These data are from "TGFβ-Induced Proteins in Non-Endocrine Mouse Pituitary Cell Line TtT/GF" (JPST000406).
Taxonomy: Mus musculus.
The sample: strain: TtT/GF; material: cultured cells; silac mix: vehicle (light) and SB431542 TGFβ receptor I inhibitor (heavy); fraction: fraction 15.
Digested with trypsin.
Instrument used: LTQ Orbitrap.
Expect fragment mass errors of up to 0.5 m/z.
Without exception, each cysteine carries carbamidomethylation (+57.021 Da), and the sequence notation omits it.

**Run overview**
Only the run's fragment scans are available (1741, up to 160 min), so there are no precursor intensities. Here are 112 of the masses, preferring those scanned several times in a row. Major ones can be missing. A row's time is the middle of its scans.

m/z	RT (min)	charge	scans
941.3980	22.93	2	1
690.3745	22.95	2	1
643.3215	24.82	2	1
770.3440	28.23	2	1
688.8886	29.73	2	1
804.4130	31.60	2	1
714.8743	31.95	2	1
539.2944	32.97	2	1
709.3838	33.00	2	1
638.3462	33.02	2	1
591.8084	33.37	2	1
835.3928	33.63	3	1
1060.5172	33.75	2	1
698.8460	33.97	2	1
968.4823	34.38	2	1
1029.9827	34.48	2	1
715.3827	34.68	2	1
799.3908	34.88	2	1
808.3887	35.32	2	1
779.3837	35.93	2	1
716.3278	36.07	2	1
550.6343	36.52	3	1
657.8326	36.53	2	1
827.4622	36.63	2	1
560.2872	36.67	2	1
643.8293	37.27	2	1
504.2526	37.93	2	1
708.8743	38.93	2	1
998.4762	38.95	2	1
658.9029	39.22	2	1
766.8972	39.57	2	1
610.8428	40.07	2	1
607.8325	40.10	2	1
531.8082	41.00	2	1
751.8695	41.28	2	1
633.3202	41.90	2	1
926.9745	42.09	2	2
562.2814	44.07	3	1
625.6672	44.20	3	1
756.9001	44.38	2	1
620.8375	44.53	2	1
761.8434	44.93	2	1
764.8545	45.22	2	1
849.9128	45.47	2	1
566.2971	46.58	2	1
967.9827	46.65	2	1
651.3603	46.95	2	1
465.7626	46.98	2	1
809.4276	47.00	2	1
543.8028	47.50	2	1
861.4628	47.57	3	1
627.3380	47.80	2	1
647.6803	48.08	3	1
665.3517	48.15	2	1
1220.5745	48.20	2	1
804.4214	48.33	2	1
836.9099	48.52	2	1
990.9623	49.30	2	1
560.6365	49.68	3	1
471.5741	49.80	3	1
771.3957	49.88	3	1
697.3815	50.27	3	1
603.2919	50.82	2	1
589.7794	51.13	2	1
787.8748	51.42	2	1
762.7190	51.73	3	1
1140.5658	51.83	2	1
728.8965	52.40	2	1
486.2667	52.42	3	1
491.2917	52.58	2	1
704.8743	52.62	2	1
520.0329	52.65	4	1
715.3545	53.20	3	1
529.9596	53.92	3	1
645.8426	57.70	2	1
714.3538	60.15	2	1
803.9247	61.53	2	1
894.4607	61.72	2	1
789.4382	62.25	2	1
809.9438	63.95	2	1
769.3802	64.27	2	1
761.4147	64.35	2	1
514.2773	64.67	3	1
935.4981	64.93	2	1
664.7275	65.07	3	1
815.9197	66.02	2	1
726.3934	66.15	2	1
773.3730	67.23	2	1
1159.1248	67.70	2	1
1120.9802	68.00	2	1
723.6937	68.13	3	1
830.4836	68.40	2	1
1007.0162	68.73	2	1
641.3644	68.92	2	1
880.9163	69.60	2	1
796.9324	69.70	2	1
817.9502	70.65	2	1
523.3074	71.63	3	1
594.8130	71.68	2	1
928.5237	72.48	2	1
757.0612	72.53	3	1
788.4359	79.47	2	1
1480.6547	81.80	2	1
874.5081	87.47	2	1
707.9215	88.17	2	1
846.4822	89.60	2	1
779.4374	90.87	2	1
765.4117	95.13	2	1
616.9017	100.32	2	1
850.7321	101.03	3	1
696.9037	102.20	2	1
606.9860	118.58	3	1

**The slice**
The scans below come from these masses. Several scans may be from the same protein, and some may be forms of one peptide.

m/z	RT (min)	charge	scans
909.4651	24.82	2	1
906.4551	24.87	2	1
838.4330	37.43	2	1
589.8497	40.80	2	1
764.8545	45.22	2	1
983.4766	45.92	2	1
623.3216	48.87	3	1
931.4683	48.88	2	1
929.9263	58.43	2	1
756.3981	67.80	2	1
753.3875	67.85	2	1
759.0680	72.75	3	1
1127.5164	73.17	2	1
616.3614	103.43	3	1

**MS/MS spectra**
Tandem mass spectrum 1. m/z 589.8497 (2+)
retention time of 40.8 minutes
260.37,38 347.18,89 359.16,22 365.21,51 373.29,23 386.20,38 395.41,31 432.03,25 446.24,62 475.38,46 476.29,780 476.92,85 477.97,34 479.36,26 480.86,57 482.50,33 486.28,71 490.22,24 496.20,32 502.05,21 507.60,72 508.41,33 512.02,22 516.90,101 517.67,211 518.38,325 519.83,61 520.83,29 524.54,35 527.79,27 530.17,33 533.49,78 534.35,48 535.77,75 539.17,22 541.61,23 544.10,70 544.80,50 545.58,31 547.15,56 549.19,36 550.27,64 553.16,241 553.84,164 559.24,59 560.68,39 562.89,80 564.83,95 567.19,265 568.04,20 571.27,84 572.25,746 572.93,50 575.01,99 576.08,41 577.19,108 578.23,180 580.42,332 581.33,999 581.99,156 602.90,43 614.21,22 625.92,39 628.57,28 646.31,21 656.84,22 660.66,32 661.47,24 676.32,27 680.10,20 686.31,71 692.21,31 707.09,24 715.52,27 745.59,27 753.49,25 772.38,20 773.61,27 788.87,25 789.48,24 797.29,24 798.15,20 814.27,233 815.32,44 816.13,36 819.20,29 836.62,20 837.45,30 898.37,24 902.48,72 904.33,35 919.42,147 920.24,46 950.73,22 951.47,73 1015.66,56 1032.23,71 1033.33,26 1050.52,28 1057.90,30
Suggested sequence: LNHQAELLLK
P(correct): 99%
Peak identities:
- 347.18: b3-H2O
- 365.21: b3
- 373.29: y3
- 476.29: y8++ or b4-NH3
- 486.28: y4
- 516.90: b9++
- 547.15: b5-NH3
- 580.42: precursor-H2O++
- 676.32: b6-NH3
- 686.31: y6
- 814.27: y7
- 815.32: y7 13C
- 902.48: b8-NH3
- 919.42: b8
- 920.24: b8 13C
- 951.47: y8

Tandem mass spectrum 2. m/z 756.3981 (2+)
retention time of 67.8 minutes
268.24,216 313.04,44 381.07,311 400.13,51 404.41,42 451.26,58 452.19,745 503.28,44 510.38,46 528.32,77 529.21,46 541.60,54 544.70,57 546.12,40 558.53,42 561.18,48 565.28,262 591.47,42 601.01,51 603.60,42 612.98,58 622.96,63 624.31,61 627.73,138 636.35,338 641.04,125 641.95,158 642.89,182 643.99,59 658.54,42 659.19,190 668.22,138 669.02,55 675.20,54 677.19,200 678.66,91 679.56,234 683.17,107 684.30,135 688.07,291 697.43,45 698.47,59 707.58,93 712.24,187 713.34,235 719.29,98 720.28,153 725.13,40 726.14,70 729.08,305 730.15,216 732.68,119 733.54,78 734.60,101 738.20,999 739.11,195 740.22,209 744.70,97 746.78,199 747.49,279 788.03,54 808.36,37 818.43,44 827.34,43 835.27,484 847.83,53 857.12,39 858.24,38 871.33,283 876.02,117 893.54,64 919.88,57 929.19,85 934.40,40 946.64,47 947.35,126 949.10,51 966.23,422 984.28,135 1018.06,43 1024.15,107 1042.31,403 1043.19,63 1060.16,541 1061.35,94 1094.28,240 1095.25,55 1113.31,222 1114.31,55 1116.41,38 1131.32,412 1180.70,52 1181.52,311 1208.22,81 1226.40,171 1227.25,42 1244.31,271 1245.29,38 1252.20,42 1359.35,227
Suggested sequence: GTTASQMAQALALDK(+6.02)
P(correct): 99%
Peak identities:
- 313.04: b4-H2O
- 381.07: y3
- 400.13: b5-H2O
- 452.19: y4
- 546.12: b6
- 565.28: y5
- 636.35: y6
- 659.19: b7-H2O
- 677.19: b7
- 747.49: precursor-H2O++
- 835.27: y8
- 876.02: b9
- 929.19: b10-H2O
- 947.35: b10
- 966.23: y9
- 1042.31: b11-H2O
- 1060.16: b11
- 1061.35: b11 13C
- 1094.28: y10
- 1095.25: y10 13C
- 1113.31: b12-H2O
- 1131.32: b12
- 1181.52: y11
- 1226.40: b13-H2O
- 1227.25: b13-H2O 13C
- 1244.31: b13
- 1245.29: b13 13C
- 1359.35: b14

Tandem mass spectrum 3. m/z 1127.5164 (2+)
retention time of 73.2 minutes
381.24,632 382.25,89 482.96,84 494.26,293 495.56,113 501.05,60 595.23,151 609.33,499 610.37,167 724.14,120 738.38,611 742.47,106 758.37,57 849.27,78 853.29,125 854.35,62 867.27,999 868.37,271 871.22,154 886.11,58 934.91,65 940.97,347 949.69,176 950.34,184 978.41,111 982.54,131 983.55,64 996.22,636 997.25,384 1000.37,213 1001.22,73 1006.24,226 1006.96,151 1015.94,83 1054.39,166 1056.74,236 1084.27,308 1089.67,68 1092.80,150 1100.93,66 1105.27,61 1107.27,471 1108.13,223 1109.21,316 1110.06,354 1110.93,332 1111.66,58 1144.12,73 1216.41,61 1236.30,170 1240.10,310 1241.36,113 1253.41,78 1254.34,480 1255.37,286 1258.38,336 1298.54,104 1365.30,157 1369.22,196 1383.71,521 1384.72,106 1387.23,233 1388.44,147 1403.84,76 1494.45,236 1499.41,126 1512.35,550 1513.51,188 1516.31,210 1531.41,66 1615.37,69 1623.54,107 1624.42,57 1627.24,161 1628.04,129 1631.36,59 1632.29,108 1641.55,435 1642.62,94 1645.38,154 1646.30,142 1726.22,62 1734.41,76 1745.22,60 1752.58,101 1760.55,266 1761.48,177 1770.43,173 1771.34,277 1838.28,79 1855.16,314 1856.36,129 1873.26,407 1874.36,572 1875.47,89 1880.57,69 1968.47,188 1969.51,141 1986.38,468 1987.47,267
Suggested sequence: ELLQEEEEEEEEEDILSR(+6.02)
P(correct): 99%
Peak identities:
- 381.24: y3
- 382.25: y3 13C
- 494.26: y4
- 595.23: b5-H2O
- 609.33: y5
- 610.37: y5 13C
- 724.14: b6-H2O
- 738.38: y6
- 742.47: b6
- 849.27: y7-H2O
- 853.29: b7-H2O
- 867.27: y7
- 868.37: y7 13C
- 871.22: b7
- 886.11: y14++
- 949.69: y15++
- 978.41: y8-H2O
- 996.22: y8
- 997.25: y8 13C
- 1000.37: b8
- 1001.22: b8 13C
- 1006.24: y16++
- 1241.36: b10-NH3
- 1254.34: y10
- 1255.37: y10 13C
- 1258.38: b10
- 1383.71: y11
- 1384.72: y11 13C
- 1387.23: b11
- 1494.45: y12-H2O
- 1499.41: b12-NH3
- 1512.35: y12
- 1513.51: y12 13C
- 1516.31: b12
- 1623.54: y13-H2O
- 1624.42: y13-H2O 13C
- 1641.55: y13
- 1642.62: y13 13C
- 1645.38: b13
- 1646.30: b13 13C
- 1752.58: y14-H2O
- 1760.55: b14
- 1761.48: b14 13C
- 1770.43: y14
- 1880.57: y15-H2O

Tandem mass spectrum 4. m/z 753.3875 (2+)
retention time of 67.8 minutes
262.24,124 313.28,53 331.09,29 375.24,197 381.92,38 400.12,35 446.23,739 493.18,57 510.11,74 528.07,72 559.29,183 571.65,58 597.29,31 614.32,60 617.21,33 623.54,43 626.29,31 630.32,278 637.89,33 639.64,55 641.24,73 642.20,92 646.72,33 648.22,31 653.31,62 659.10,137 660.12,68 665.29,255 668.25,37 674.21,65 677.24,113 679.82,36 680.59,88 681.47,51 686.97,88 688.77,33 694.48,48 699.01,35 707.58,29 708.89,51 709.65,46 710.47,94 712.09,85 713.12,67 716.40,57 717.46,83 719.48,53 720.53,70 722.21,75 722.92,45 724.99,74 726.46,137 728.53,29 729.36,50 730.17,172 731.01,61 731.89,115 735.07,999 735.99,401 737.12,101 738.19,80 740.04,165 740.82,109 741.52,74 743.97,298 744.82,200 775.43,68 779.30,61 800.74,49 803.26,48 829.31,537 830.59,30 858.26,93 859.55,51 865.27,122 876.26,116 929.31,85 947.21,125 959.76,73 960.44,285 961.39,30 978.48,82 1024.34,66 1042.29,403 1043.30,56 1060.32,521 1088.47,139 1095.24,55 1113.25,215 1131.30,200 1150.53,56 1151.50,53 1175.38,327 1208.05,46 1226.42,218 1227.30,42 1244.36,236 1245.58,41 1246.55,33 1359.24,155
Relative to scan 2, the neutral mass is about 6.02 Da lighter. The peaks in common include that scan's b7, b9, b10, b11, b12 and b13. Shifted by that mass: scan 2's y3 to 375.24, y4 to 446.23, y5 to 559.29, y6 to 630.32, y8 to 829.31.
Suggested sequence: GTTASQMAQALALDK
P(correct): 99%
Peak identities:
- 331.09: b4
- 375.24: y3
- 400.12: b5-H2O
- 446.23: y4
- 528.07: b6-H2O
- 559.29: y5
- 630.32: y6
- 659.10: b7-H2O
- 665.29: y13-H2O++
- 677.24: b7
- 730.17: b8-H2O
- 829.31: y8
- 858.26: b9-H2O
- 876.26: b9
- 929.31: b10-H2O
- 947.21: b10
- 960.44: y9
- 961.39: y9 13C
- 1042.29: b11-H2O
- 1060.32: b11
- 1088.47: y10
- 1113.25: b12-H2O
- 1131.30: b12
- 1175.38: y11
- 1226.42: b13-H2O
- 1244.36: b13

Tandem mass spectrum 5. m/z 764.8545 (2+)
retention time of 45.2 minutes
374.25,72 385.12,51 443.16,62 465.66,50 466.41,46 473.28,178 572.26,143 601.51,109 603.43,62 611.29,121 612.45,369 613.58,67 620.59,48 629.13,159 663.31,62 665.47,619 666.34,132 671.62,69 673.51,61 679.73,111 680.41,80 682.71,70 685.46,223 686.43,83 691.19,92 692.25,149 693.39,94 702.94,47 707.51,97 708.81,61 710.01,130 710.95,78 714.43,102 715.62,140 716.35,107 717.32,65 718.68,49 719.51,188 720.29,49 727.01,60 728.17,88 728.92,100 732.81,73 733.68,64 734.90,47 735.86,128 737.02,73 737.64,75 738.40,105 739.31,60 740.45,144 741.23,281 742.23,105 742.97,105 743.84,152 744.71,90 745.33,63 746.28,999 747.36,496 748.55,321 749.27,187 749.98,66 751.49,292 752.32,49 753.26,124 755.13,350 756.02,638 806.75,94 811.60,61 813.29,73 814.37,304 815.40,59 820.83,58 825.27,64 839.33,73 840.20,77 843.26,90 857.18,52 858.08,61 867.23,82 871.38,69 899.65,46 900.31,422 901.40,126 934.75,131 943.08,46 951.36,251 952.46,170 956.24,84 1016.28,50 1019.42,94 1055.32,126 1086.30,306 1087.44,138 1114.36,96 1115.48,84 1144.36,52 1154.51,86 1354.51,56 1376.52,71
Suggested sequence: GTFHWSGNEQMTK(+6.02)
P(correct): 99%
Peak identities:
- 385.12: y3
- 443.16: b4
- 612.45: y10++
- 629.13: b5
- 716.35: b6
- 717.32: b6 13C
- 813.29: y7
- 900.31: y8
- 901.40: y8 13C
- 1016.28: b9
- 1086.30: y9
- 1087.44: y9 13C
- 1144.36: b10
- 1376.52: b12

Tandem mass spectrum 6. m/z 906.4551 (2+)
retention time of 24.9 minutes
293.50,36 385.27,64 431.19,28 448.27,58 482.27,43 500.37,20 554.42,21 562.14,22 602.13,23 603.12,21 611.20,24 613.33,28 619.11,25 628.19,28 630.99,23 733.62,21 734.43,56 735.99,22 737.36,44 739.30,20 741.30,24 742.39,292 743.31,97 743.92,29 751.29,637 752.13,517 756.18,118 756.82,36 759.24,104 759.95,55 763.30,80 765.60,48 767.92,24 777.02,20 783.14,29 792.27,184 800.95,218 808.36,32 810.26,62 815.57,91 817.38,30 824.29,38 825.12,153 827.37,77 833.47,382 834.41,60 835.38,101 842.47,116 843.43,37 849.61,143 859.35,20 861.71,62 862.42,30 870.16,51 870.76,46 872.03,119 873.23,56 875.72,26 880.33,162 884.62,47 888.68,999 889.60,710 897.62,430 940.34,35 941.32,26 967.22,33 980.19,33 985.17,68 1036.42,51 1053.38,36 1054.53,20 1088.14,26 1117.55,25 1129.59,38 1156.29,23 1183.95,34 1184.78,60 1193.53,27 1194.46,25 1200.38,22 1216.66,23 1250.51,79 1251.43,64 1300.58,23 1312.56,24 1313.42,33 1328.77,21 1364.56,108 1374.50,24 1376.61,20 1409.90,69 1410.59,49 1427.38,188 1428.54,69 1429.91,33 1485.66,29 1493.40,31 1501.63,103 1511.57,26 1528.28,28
Suggested sequence: NPVHNGHALLMQDTHK
P(correct): 99%
Peak identities:
- 431.19: b4-NH3
- 448.27: b4
- 562.14: b5
- 602.13: b6-NH3
- 611.20: y5-NH3
- 619.11: b6
- 628.19: y5
- 739.30: b7-NH3
- 741.30: y6-H2O
- 742.39: y13-H2O++
- 751.29: y13++
- 756.18: b7
- 759.24: y6
- 792.27: y14-H2O++ or y14-NH3++
- 800.95: y14++
- 810.26: b8-NH3
- 827.37: b8
- 833.47: b15++
- 849.61: y15++
- 897.62: precursor-H2O++
- 940.34: b9
- 941.32: b9 13C
- 1036.42: b10-NH3
- 1053.38: b10
- 1054.53: b10 13C
- 1193.53: y10
- 1194.46: y10 13C
- 1250.51: y11
- 1251.43: y11 13C
- 1312.56: b12
- 1364.56: y12
- 1410.59: b13-NH3
- 1501.63: y13
- 1511.57: b14-NH3

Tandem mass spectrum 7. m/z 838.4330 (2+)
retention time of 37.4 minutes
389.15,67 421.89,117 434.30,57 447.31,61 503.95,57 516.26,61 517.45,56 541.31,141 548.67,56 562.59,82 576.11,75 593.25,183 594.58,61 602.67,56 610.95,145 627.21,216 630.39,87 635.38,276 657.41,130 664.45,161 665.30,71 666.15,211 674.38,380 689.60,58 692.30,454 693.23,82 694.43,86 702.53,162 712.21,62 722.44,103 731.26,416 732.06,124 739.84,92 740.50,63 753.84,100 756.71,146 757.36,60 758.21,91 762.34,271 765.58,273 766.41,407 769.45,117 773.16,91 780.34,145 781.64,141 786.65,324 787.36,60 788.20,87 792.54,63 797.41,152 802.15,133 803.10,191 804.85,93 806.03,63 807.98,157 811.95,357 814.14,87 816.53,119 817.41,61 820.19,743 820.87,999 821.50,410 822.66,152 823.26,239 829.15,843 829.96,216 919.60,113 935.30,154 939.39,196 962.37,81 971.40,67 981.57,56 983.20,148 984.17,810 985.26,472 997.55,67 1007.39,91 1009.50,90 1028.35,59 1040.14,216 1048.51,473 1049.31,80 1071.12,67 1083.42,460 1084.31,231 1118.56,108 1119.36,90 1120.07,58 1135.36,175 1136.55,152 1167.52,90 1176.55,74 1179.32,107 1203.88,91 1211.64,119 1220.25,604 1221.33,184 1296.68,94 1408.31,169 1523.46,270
Suggested sequence: LTLQHVNSNQCLDK(+6.02)
P(correct): 99%
Peak identities:
- 576.11: b5-NH3
- 593.25: b5
- 692.30: b6
- 693.23: b6 13C
- 731.26: y12++
- 781.64: y13++
- 788.20: b7-H2O
- 829.15: precursor-H2O++
- 984.17: y8
- 985.26: y8 13C
- 1007.39: b9
- 1083.42: y9
- 1084.31: y9 13C
- 1135.36: b10
- 1136.55: b10 13C
- 1220.25: y10
- 1221.33: y10 13C
- 1408.31: b12
- 1523.46: b13

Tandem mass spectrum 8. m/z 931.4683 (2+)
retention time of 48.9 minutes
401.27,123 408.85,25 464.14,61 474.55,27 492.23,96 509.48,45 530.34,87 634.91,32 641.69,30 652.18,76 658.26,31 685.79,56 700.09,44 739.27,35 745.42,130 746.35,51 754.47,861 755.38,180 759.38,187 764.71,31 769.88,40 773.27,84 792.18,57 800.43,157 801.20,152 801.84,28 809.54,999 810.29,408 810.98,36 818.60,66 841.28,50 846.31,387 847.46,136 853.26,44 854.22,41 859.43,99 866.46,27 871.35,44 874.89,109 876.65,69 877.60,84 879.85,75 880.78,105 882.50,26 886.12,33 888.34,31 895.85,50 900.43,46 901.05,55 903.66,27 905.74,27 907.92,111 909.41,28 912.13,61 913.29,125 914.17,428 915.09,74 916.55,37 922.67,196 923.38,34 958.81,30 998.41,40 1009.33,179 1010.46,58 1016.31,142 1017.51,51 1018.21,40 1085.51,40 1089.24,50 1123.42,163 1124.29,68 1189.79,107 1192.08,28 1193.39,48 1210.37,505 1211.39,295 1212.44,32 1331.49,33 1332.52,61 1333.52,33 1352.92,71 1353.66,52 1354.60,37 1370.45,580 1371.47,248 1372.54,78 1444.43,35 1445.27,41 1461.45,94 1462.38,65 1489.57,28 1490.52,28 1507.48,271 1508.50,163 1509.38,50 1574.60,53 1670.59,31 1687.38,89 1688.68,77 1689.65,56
Suggested sequence: IIQHCSNYSTQELLR
P(correct): 99%
Peak identities:
- 401.27: y3
- 464.14: a4
- 492.23: b4
- 530.34: y4
- 652.18: b5
- 658.26: y5
- 739.27: b6
- 745.42: y12-H2O++
- 754.47: y12++
- 759.38: y6
- 809.54: y13-H2O++
- 846.31: y7
- 847.46: y7 13C
- 853.26: b7
- 874.89: y14++
- 998.41: b8-H2O
- 1009.33: y8
- 1010.46: y8 13C
- 1016.31: b8
- 1123.42: y9
- 1124.29: y9 13C
- 1193.39: y10-NH3
- 1210.37: y10
- 1211.39: y10 13C
- 1332.52: b11
- 1333.52: b11 13C
- 1370.45: y11
- 1371.47: y11 13C
- 1444.43: b12-NH3
- 1461.45: b12
- 1462.38: b12 13C
- 1489.57: y12-H2O
- 1507.48: y12
- 1508.50: y12 13C
- 1574.60: b13
- 1670.59: b14-NH3

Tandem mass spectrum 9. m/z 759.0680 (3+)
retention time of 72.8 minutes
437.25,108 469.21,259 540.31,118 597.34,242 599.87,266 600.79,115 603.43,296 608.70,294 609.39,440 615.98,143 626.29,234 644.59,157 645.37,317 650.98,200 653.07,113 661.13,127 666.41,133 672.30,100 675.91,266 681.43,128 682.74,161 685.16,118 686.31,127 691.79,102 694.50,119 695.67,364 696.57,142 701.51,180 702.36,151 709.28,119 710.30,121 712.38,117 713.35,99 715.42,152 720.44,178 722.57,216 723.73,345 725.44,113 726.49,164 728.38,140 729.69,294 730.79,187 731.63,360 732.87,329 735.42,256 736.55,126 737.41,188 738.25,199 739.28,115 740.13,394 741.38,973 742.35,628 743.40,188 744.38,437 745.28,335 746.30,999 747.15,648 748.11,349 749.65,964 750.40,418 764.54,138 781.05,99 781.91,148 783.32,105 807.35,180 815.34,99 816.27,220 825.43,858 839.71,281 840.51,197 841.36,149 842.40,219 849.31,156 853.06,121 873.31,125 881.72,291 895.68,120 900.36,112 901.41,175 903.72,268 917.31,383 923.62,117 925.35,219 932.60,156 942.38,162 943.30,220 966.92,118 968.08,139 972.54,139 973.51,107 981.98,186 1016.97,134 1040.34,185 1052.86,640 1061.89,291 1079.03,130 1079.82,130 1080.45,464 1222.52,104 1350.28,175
Suggested sequence: AVAAEALSTATHVQSQLQGMQK(+6.02)
P(correct): 99%
Peak identities:
- 469.21: y4
- 597.34: y5
- 626.29: b7
- 645.37: y11++
- 675.91: b14++
- 695.67: y12++
- 710.30: y6
- 731.63: y13++
- 781.91: y14++
- 783.32: b16++
- 825.43: y15++
- 917.31: y17++
- 925.35: y8
- 932.60: b19++
- 981.98: y18++
- 1052.86: y20++
- 1222.52: b13

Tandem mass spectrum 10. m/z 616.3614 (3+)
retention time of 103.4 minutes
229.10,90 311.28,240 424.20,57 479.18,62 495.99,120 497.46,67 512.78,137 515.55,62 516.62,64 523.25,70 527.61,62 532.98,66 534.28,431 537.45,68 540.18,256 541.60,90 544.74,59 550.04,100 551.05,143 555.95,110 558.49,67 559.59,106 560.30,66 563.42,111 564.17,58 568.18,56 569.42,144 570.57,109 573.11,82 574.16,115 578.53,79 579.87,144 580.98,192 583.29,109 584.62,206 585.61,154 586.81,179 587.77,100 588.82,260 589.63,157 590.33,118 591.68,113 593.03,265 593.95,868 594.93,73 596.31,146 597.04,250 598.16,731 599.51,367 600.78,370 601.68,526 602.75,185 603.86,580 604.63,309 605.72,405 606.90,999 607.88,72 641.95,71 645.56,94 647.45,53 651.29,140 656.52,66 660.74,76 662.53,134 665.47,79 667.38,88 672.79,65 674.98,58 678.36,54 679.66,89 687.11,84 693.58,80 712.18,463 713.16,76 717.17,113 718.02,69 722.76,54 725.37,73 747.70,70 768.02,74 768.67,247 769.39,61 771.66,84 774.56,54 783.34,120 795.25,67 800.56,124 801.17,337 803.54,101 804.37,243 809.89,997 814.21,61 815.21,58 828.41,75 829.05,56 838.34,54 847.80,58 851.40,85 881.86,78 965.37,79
Suggested sequence: VEPAVSSIVNSIQVLASK(+6.02)
P(correct): 70%
Close rivals: other (30%)
Peak identities:
- 229.10: b2
- 311.28: y3
- 424.20: y4
- 523.25: y5
- 532.98: y10++
- 583.29: b6
- 651.29: y6
- 712.18: b14++
- 783.34: b8
- 804.37: b16++
- 809.89: y16++
- 851.40: y8

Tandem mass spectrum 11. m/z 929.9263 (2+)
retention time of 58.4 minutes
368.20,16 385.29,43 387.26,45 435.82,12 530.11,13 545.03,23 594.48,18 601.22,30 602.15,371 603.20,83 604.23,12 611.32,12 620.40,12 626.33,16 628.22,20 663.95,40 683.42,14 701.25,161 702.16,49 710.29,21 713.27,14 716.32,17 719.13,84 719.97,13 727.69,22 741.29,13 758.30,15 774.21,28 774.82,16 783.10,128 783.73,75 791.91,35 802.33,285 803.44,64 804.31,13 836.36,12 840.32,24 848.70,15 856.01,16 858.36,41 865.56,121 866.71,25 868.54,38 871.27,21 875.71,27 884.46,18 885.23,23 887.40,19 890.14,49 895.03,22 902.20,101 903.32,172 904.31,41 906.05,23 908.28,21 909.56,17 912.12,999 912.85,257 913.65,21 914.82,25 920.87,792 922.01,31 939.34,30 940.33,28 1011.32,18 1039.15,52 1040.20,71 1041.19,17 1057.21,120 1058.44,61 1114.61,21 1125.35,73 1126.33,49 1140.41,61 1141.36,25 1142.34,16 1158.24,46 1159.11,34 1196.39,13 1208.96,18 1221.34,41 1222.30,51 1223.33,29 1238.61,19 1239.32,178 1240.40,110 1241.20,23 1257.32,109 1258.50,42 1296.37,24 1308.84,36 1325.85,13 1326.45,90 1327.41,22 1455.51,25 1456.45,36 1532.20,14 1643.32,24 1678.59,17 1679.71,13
Suggested sequence: EFQQSNWHTVGCGFR(+6.02)
P(correct): 99%
Peak identities:
- 545.03: y4
- 602.15: y5
- 701.25: y6
- 702.16: y6 13C
- 719.13: y12-H2O++ or y12-NH3++
- 727.69: y12++
- 791.91: y13++
- 802.33: y7
- 803.44: y7 13C
- 865.56: y14++
- 902.20: b7-H2O
- 903.32: b7-NH3
- 904.31: b7-NH3 13C
- 920.87: precursor-H2O++
- 939.34: y8
- 1039.15: b8-H2O
- 1040.20: b8-NH3
- 1041.19: b8-NH3 13C
- 1057.21: b8
- 1125.35: y9
- 1126.33: y9 13C
- 1140.41: b9-H2O
- 1158.24: b9
- 1159.11: b9 13C
- 1221.34: y10-H2O
- 1239.32: y10 or b10-H2O
- 1257.32: b10
- 1258.50: b10 13C
- 1296.37: b11-H2O
- 1326.45: y11
- 1327.41: y11 13C
- 1456.45: b12-H2O

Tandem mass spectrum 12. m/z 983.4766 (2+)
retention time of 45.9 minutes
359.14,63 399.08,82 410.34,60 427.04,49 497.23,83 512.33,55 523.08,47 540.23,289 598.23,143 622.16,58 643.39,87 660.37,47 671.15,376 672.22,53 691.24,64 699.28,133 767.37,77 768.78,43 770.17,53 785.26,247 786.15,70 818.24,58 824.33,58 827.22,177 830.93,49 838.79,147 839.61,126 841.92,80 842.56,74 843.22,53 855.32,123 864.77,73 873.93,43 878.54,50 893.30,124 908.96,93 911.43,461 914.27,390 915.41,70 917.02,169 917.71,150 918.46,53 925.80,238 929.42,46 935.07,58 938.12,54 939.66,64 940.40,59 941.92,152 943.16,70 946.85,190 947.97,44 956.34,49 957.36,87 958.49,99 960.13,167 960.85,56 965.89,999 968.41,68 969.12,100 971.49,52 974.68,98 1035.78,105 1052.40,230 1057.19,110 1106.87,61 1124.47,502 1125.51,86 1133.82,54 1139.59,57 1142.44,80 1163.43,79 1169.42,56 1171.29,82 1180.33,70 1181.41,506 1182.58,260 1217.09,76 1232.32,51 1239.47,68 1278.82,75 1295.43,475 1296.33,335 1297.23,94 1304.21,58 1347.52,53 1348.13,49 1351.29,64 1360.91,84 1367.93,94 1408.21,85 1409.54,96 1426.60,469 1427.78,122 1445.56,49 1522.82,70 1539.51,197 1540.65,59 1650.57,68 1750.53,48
Suggested sequence: DSSHLMNGPISQTTSQTR(+6.02)
P(correct): 99%
Peak identities:
- 399.08: a4
- 427.04: b4
- 497.23: y4
- 540.23: b5
- 598.23: y5
- 671.15: b6
- 672.22: b6 13C
- 699.28: y6
- 767.37: b7-H2O
- 785.26: b7
- 786.15: b7 13C
- 824.33: b8-H2O
- 827.22: y7
- 838.79: y15++
- 893.30: b17++
- 914.27: y8
- 915.41: y8 13C
- 917.02: y17-H2O++
- 925.80: y17++
- 974.68: precursor-H2O++
- 1052.40: b10
- 1124.47: y10
- 1125.51: y10 13C
- 1163.43: y11-H2O
- 1181.41: y11
- 1182.58: y11 13C
- 1239.47: a12
- 1295.43: y12
- 1296.33: y12 13C
- 1409.54: y13-NH3
- 1426.60: y13
- 1427.78: y13 13C
- 1539.51: b15-NH3 or y14

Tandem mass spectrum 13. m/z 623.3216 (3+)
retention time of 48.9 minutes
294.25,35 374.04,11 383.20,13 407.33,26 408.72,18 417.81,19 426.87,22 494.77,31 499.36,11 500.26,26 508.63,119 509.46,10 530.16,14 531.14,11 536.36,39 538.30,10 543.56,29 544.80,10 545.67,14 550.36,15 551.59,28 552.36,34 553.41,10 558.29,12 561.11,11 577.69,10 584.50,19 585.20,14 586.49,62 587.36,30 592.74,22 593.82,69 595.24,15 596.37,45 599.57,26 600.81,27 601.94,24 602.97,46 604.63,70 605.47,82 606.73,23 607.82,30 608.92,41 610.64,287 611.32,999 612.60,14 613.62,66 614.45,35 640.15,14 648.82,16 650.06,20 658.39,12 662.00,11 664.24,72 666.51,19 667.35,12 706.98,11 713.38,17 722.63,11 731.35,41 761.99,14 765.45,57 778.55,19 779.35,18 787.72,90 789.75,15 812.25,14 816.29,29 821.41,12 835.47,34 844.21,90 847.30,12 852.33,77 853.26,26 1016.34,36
Compared with scan 8, this peptide measures about 6.02 Da heavier. Recurring here: scan 8's b8. Moved by the same mass: that scan's y3 to 407.33, y4 to 536.36, y5 to 664.24, y6 to 765.45, y7 to 852.33.
Suggested sequence: IIQHCSNYSTQELLR(+6.02)
P(correct): 99%
Peak identities:
- 294.25: y2
- 407.33: y3
- 426.87: y7++
- 508.63: b8++ or y8++
- 536.36: y4
- 552.36: b9++
- 602.97: b10++
- 608.92: y10++
- 664.24: y5
- 731.35: b12++
- 765.45: y6
- 787.72: b13++
- 844.21: b14++
- 852.33: y7
- 1016.34: b8

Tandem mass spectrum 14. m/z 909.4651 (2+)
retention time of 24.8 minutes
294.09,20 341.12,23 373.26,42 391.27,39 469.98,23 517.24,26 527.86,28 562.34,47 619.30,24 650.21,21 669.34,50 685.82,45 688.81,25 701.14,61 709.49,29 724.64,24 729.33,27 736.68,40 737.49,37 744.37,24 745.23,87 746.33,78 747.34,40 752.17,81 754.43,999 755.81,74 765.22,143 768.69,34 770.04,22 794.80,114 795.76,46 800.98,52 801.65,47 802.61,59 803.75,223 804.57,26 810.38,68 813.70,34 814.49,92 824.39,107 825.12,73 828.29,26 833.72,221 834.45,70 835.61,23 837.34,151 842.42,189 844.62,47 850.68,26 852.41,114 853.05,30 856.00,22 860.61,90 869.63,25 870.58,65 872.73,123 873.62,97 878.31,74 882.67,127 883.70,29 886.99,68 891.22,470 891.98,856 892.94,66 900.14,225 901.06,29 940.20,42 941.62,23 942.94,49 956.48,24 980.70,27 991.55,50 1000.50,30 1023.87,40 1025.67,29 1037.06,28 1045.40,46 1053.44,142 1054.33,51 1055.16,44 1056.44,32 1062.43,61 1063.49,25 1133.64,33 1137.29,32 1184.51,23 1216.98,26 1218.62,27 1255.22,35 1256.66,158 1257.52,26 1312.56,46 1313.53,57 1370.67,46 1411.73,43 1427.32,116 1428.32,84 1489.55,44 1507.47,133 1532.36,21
Compared with scan 6, this peptide measures about 6.02 Da heavier. Recurring here: scan 6's b5, b6, b10 and b12. Moved by the same mass, divided by the ion's charge: that scan's y6 to 765.22, y11 to 1256.66, y12 to 1370.67, y13 to 1507.47, y13++ to 754.43.
Suggested sequence: NPVHNGHALLMQDTHK(+6.02)
P(correct): 99%
Peak identities:
- 294.09: b3-NH3
- 391.27: y3
- 562.34: b5
- 619.30: b6
- 745.23: y13-H2O++
- 754.43: y13++
- 765.22: y6
- 794.80: y14-H2O++
- 803.75: y14++
- 810.38: b8-NH3
- 852.41: y15++
- 878.31: y7
- 900.14: precursor-H2O++
- 991.55: y8
- 1045.40: y9-NH3
- 1053.44: b10
- 1054.33: b10 13C
- 1062.43: y9
- 1063.49: y9 13C
- 1184.51: b11
- 1256.66: y11
- 1257.52: y11 13C
- 1312.56: b12
- 1370.67: y12
- 1427.32: b13
- 1428.32: b13 13C
- 1489.55: y13-H2O
- 1507.47: y13

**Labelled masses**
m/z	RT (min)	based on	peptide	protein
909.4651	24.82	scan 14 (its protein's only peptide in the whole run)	NPVHNGHALLMQDTHK(+6.02)	Papss1 (rests on one peptide)
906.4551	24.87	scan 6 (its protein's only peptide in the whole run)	NPVHNGHALLMQDTHK	Papss1 (rests on one peptide)
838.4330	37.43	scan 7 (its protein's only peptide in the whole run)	LTLQHVNSNQCLDK(+6.02)	Galnt1 (rests on one peptide)
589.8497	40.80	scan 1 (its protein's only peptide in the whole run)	LNHQAELLLK	Dst (rests on one peptide)
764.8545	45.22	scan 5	GTFHWSGNEQMTK(+6.02)	Mat2b
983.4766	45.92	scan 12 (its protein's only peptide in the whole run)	DSSHLMNGPISQTTSQTR(+6.02)	Larp4b (rests on one peptide)
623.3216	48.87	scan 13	IIQHCSNYSTQELLR(+6.02)	Dnm1l
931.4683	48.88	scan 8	IIQHCSNYSTQELLR	Dnm1l
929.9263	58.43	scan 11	EFQQSNWHTVGCGFR(+6.02)	Mat2b
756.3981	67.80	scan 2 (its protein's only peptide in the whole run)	GTTASQMAQALALDK(+6.02)	Serpinb6 (rests on one peptide)
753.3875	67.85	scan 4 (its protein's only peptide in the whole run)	GTTASQMAQALALDK	Serpinb6 (rests on one peptide)
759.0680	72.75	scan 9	AVAAEALSTATHVQSQLQGMQK(+6.02)	Lama5
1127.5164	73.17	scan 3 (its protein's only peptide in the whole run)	ELLQEEEEEEEEEDILSR(+6.02)	P3h3 (rests on one peptide)
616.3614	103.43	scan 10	VEPAVSSIVNSIQVLASK(+6.02) (uncertain)	Rrbp1, if the peptide is right

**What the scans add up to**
- Scans 5 and 11: 2 peptides of Methionine adenosyltransferase 2 subunit beta (Mat2b, Q99LB6). These scans cover residues 47-61 and 246-258 of its 334 residues.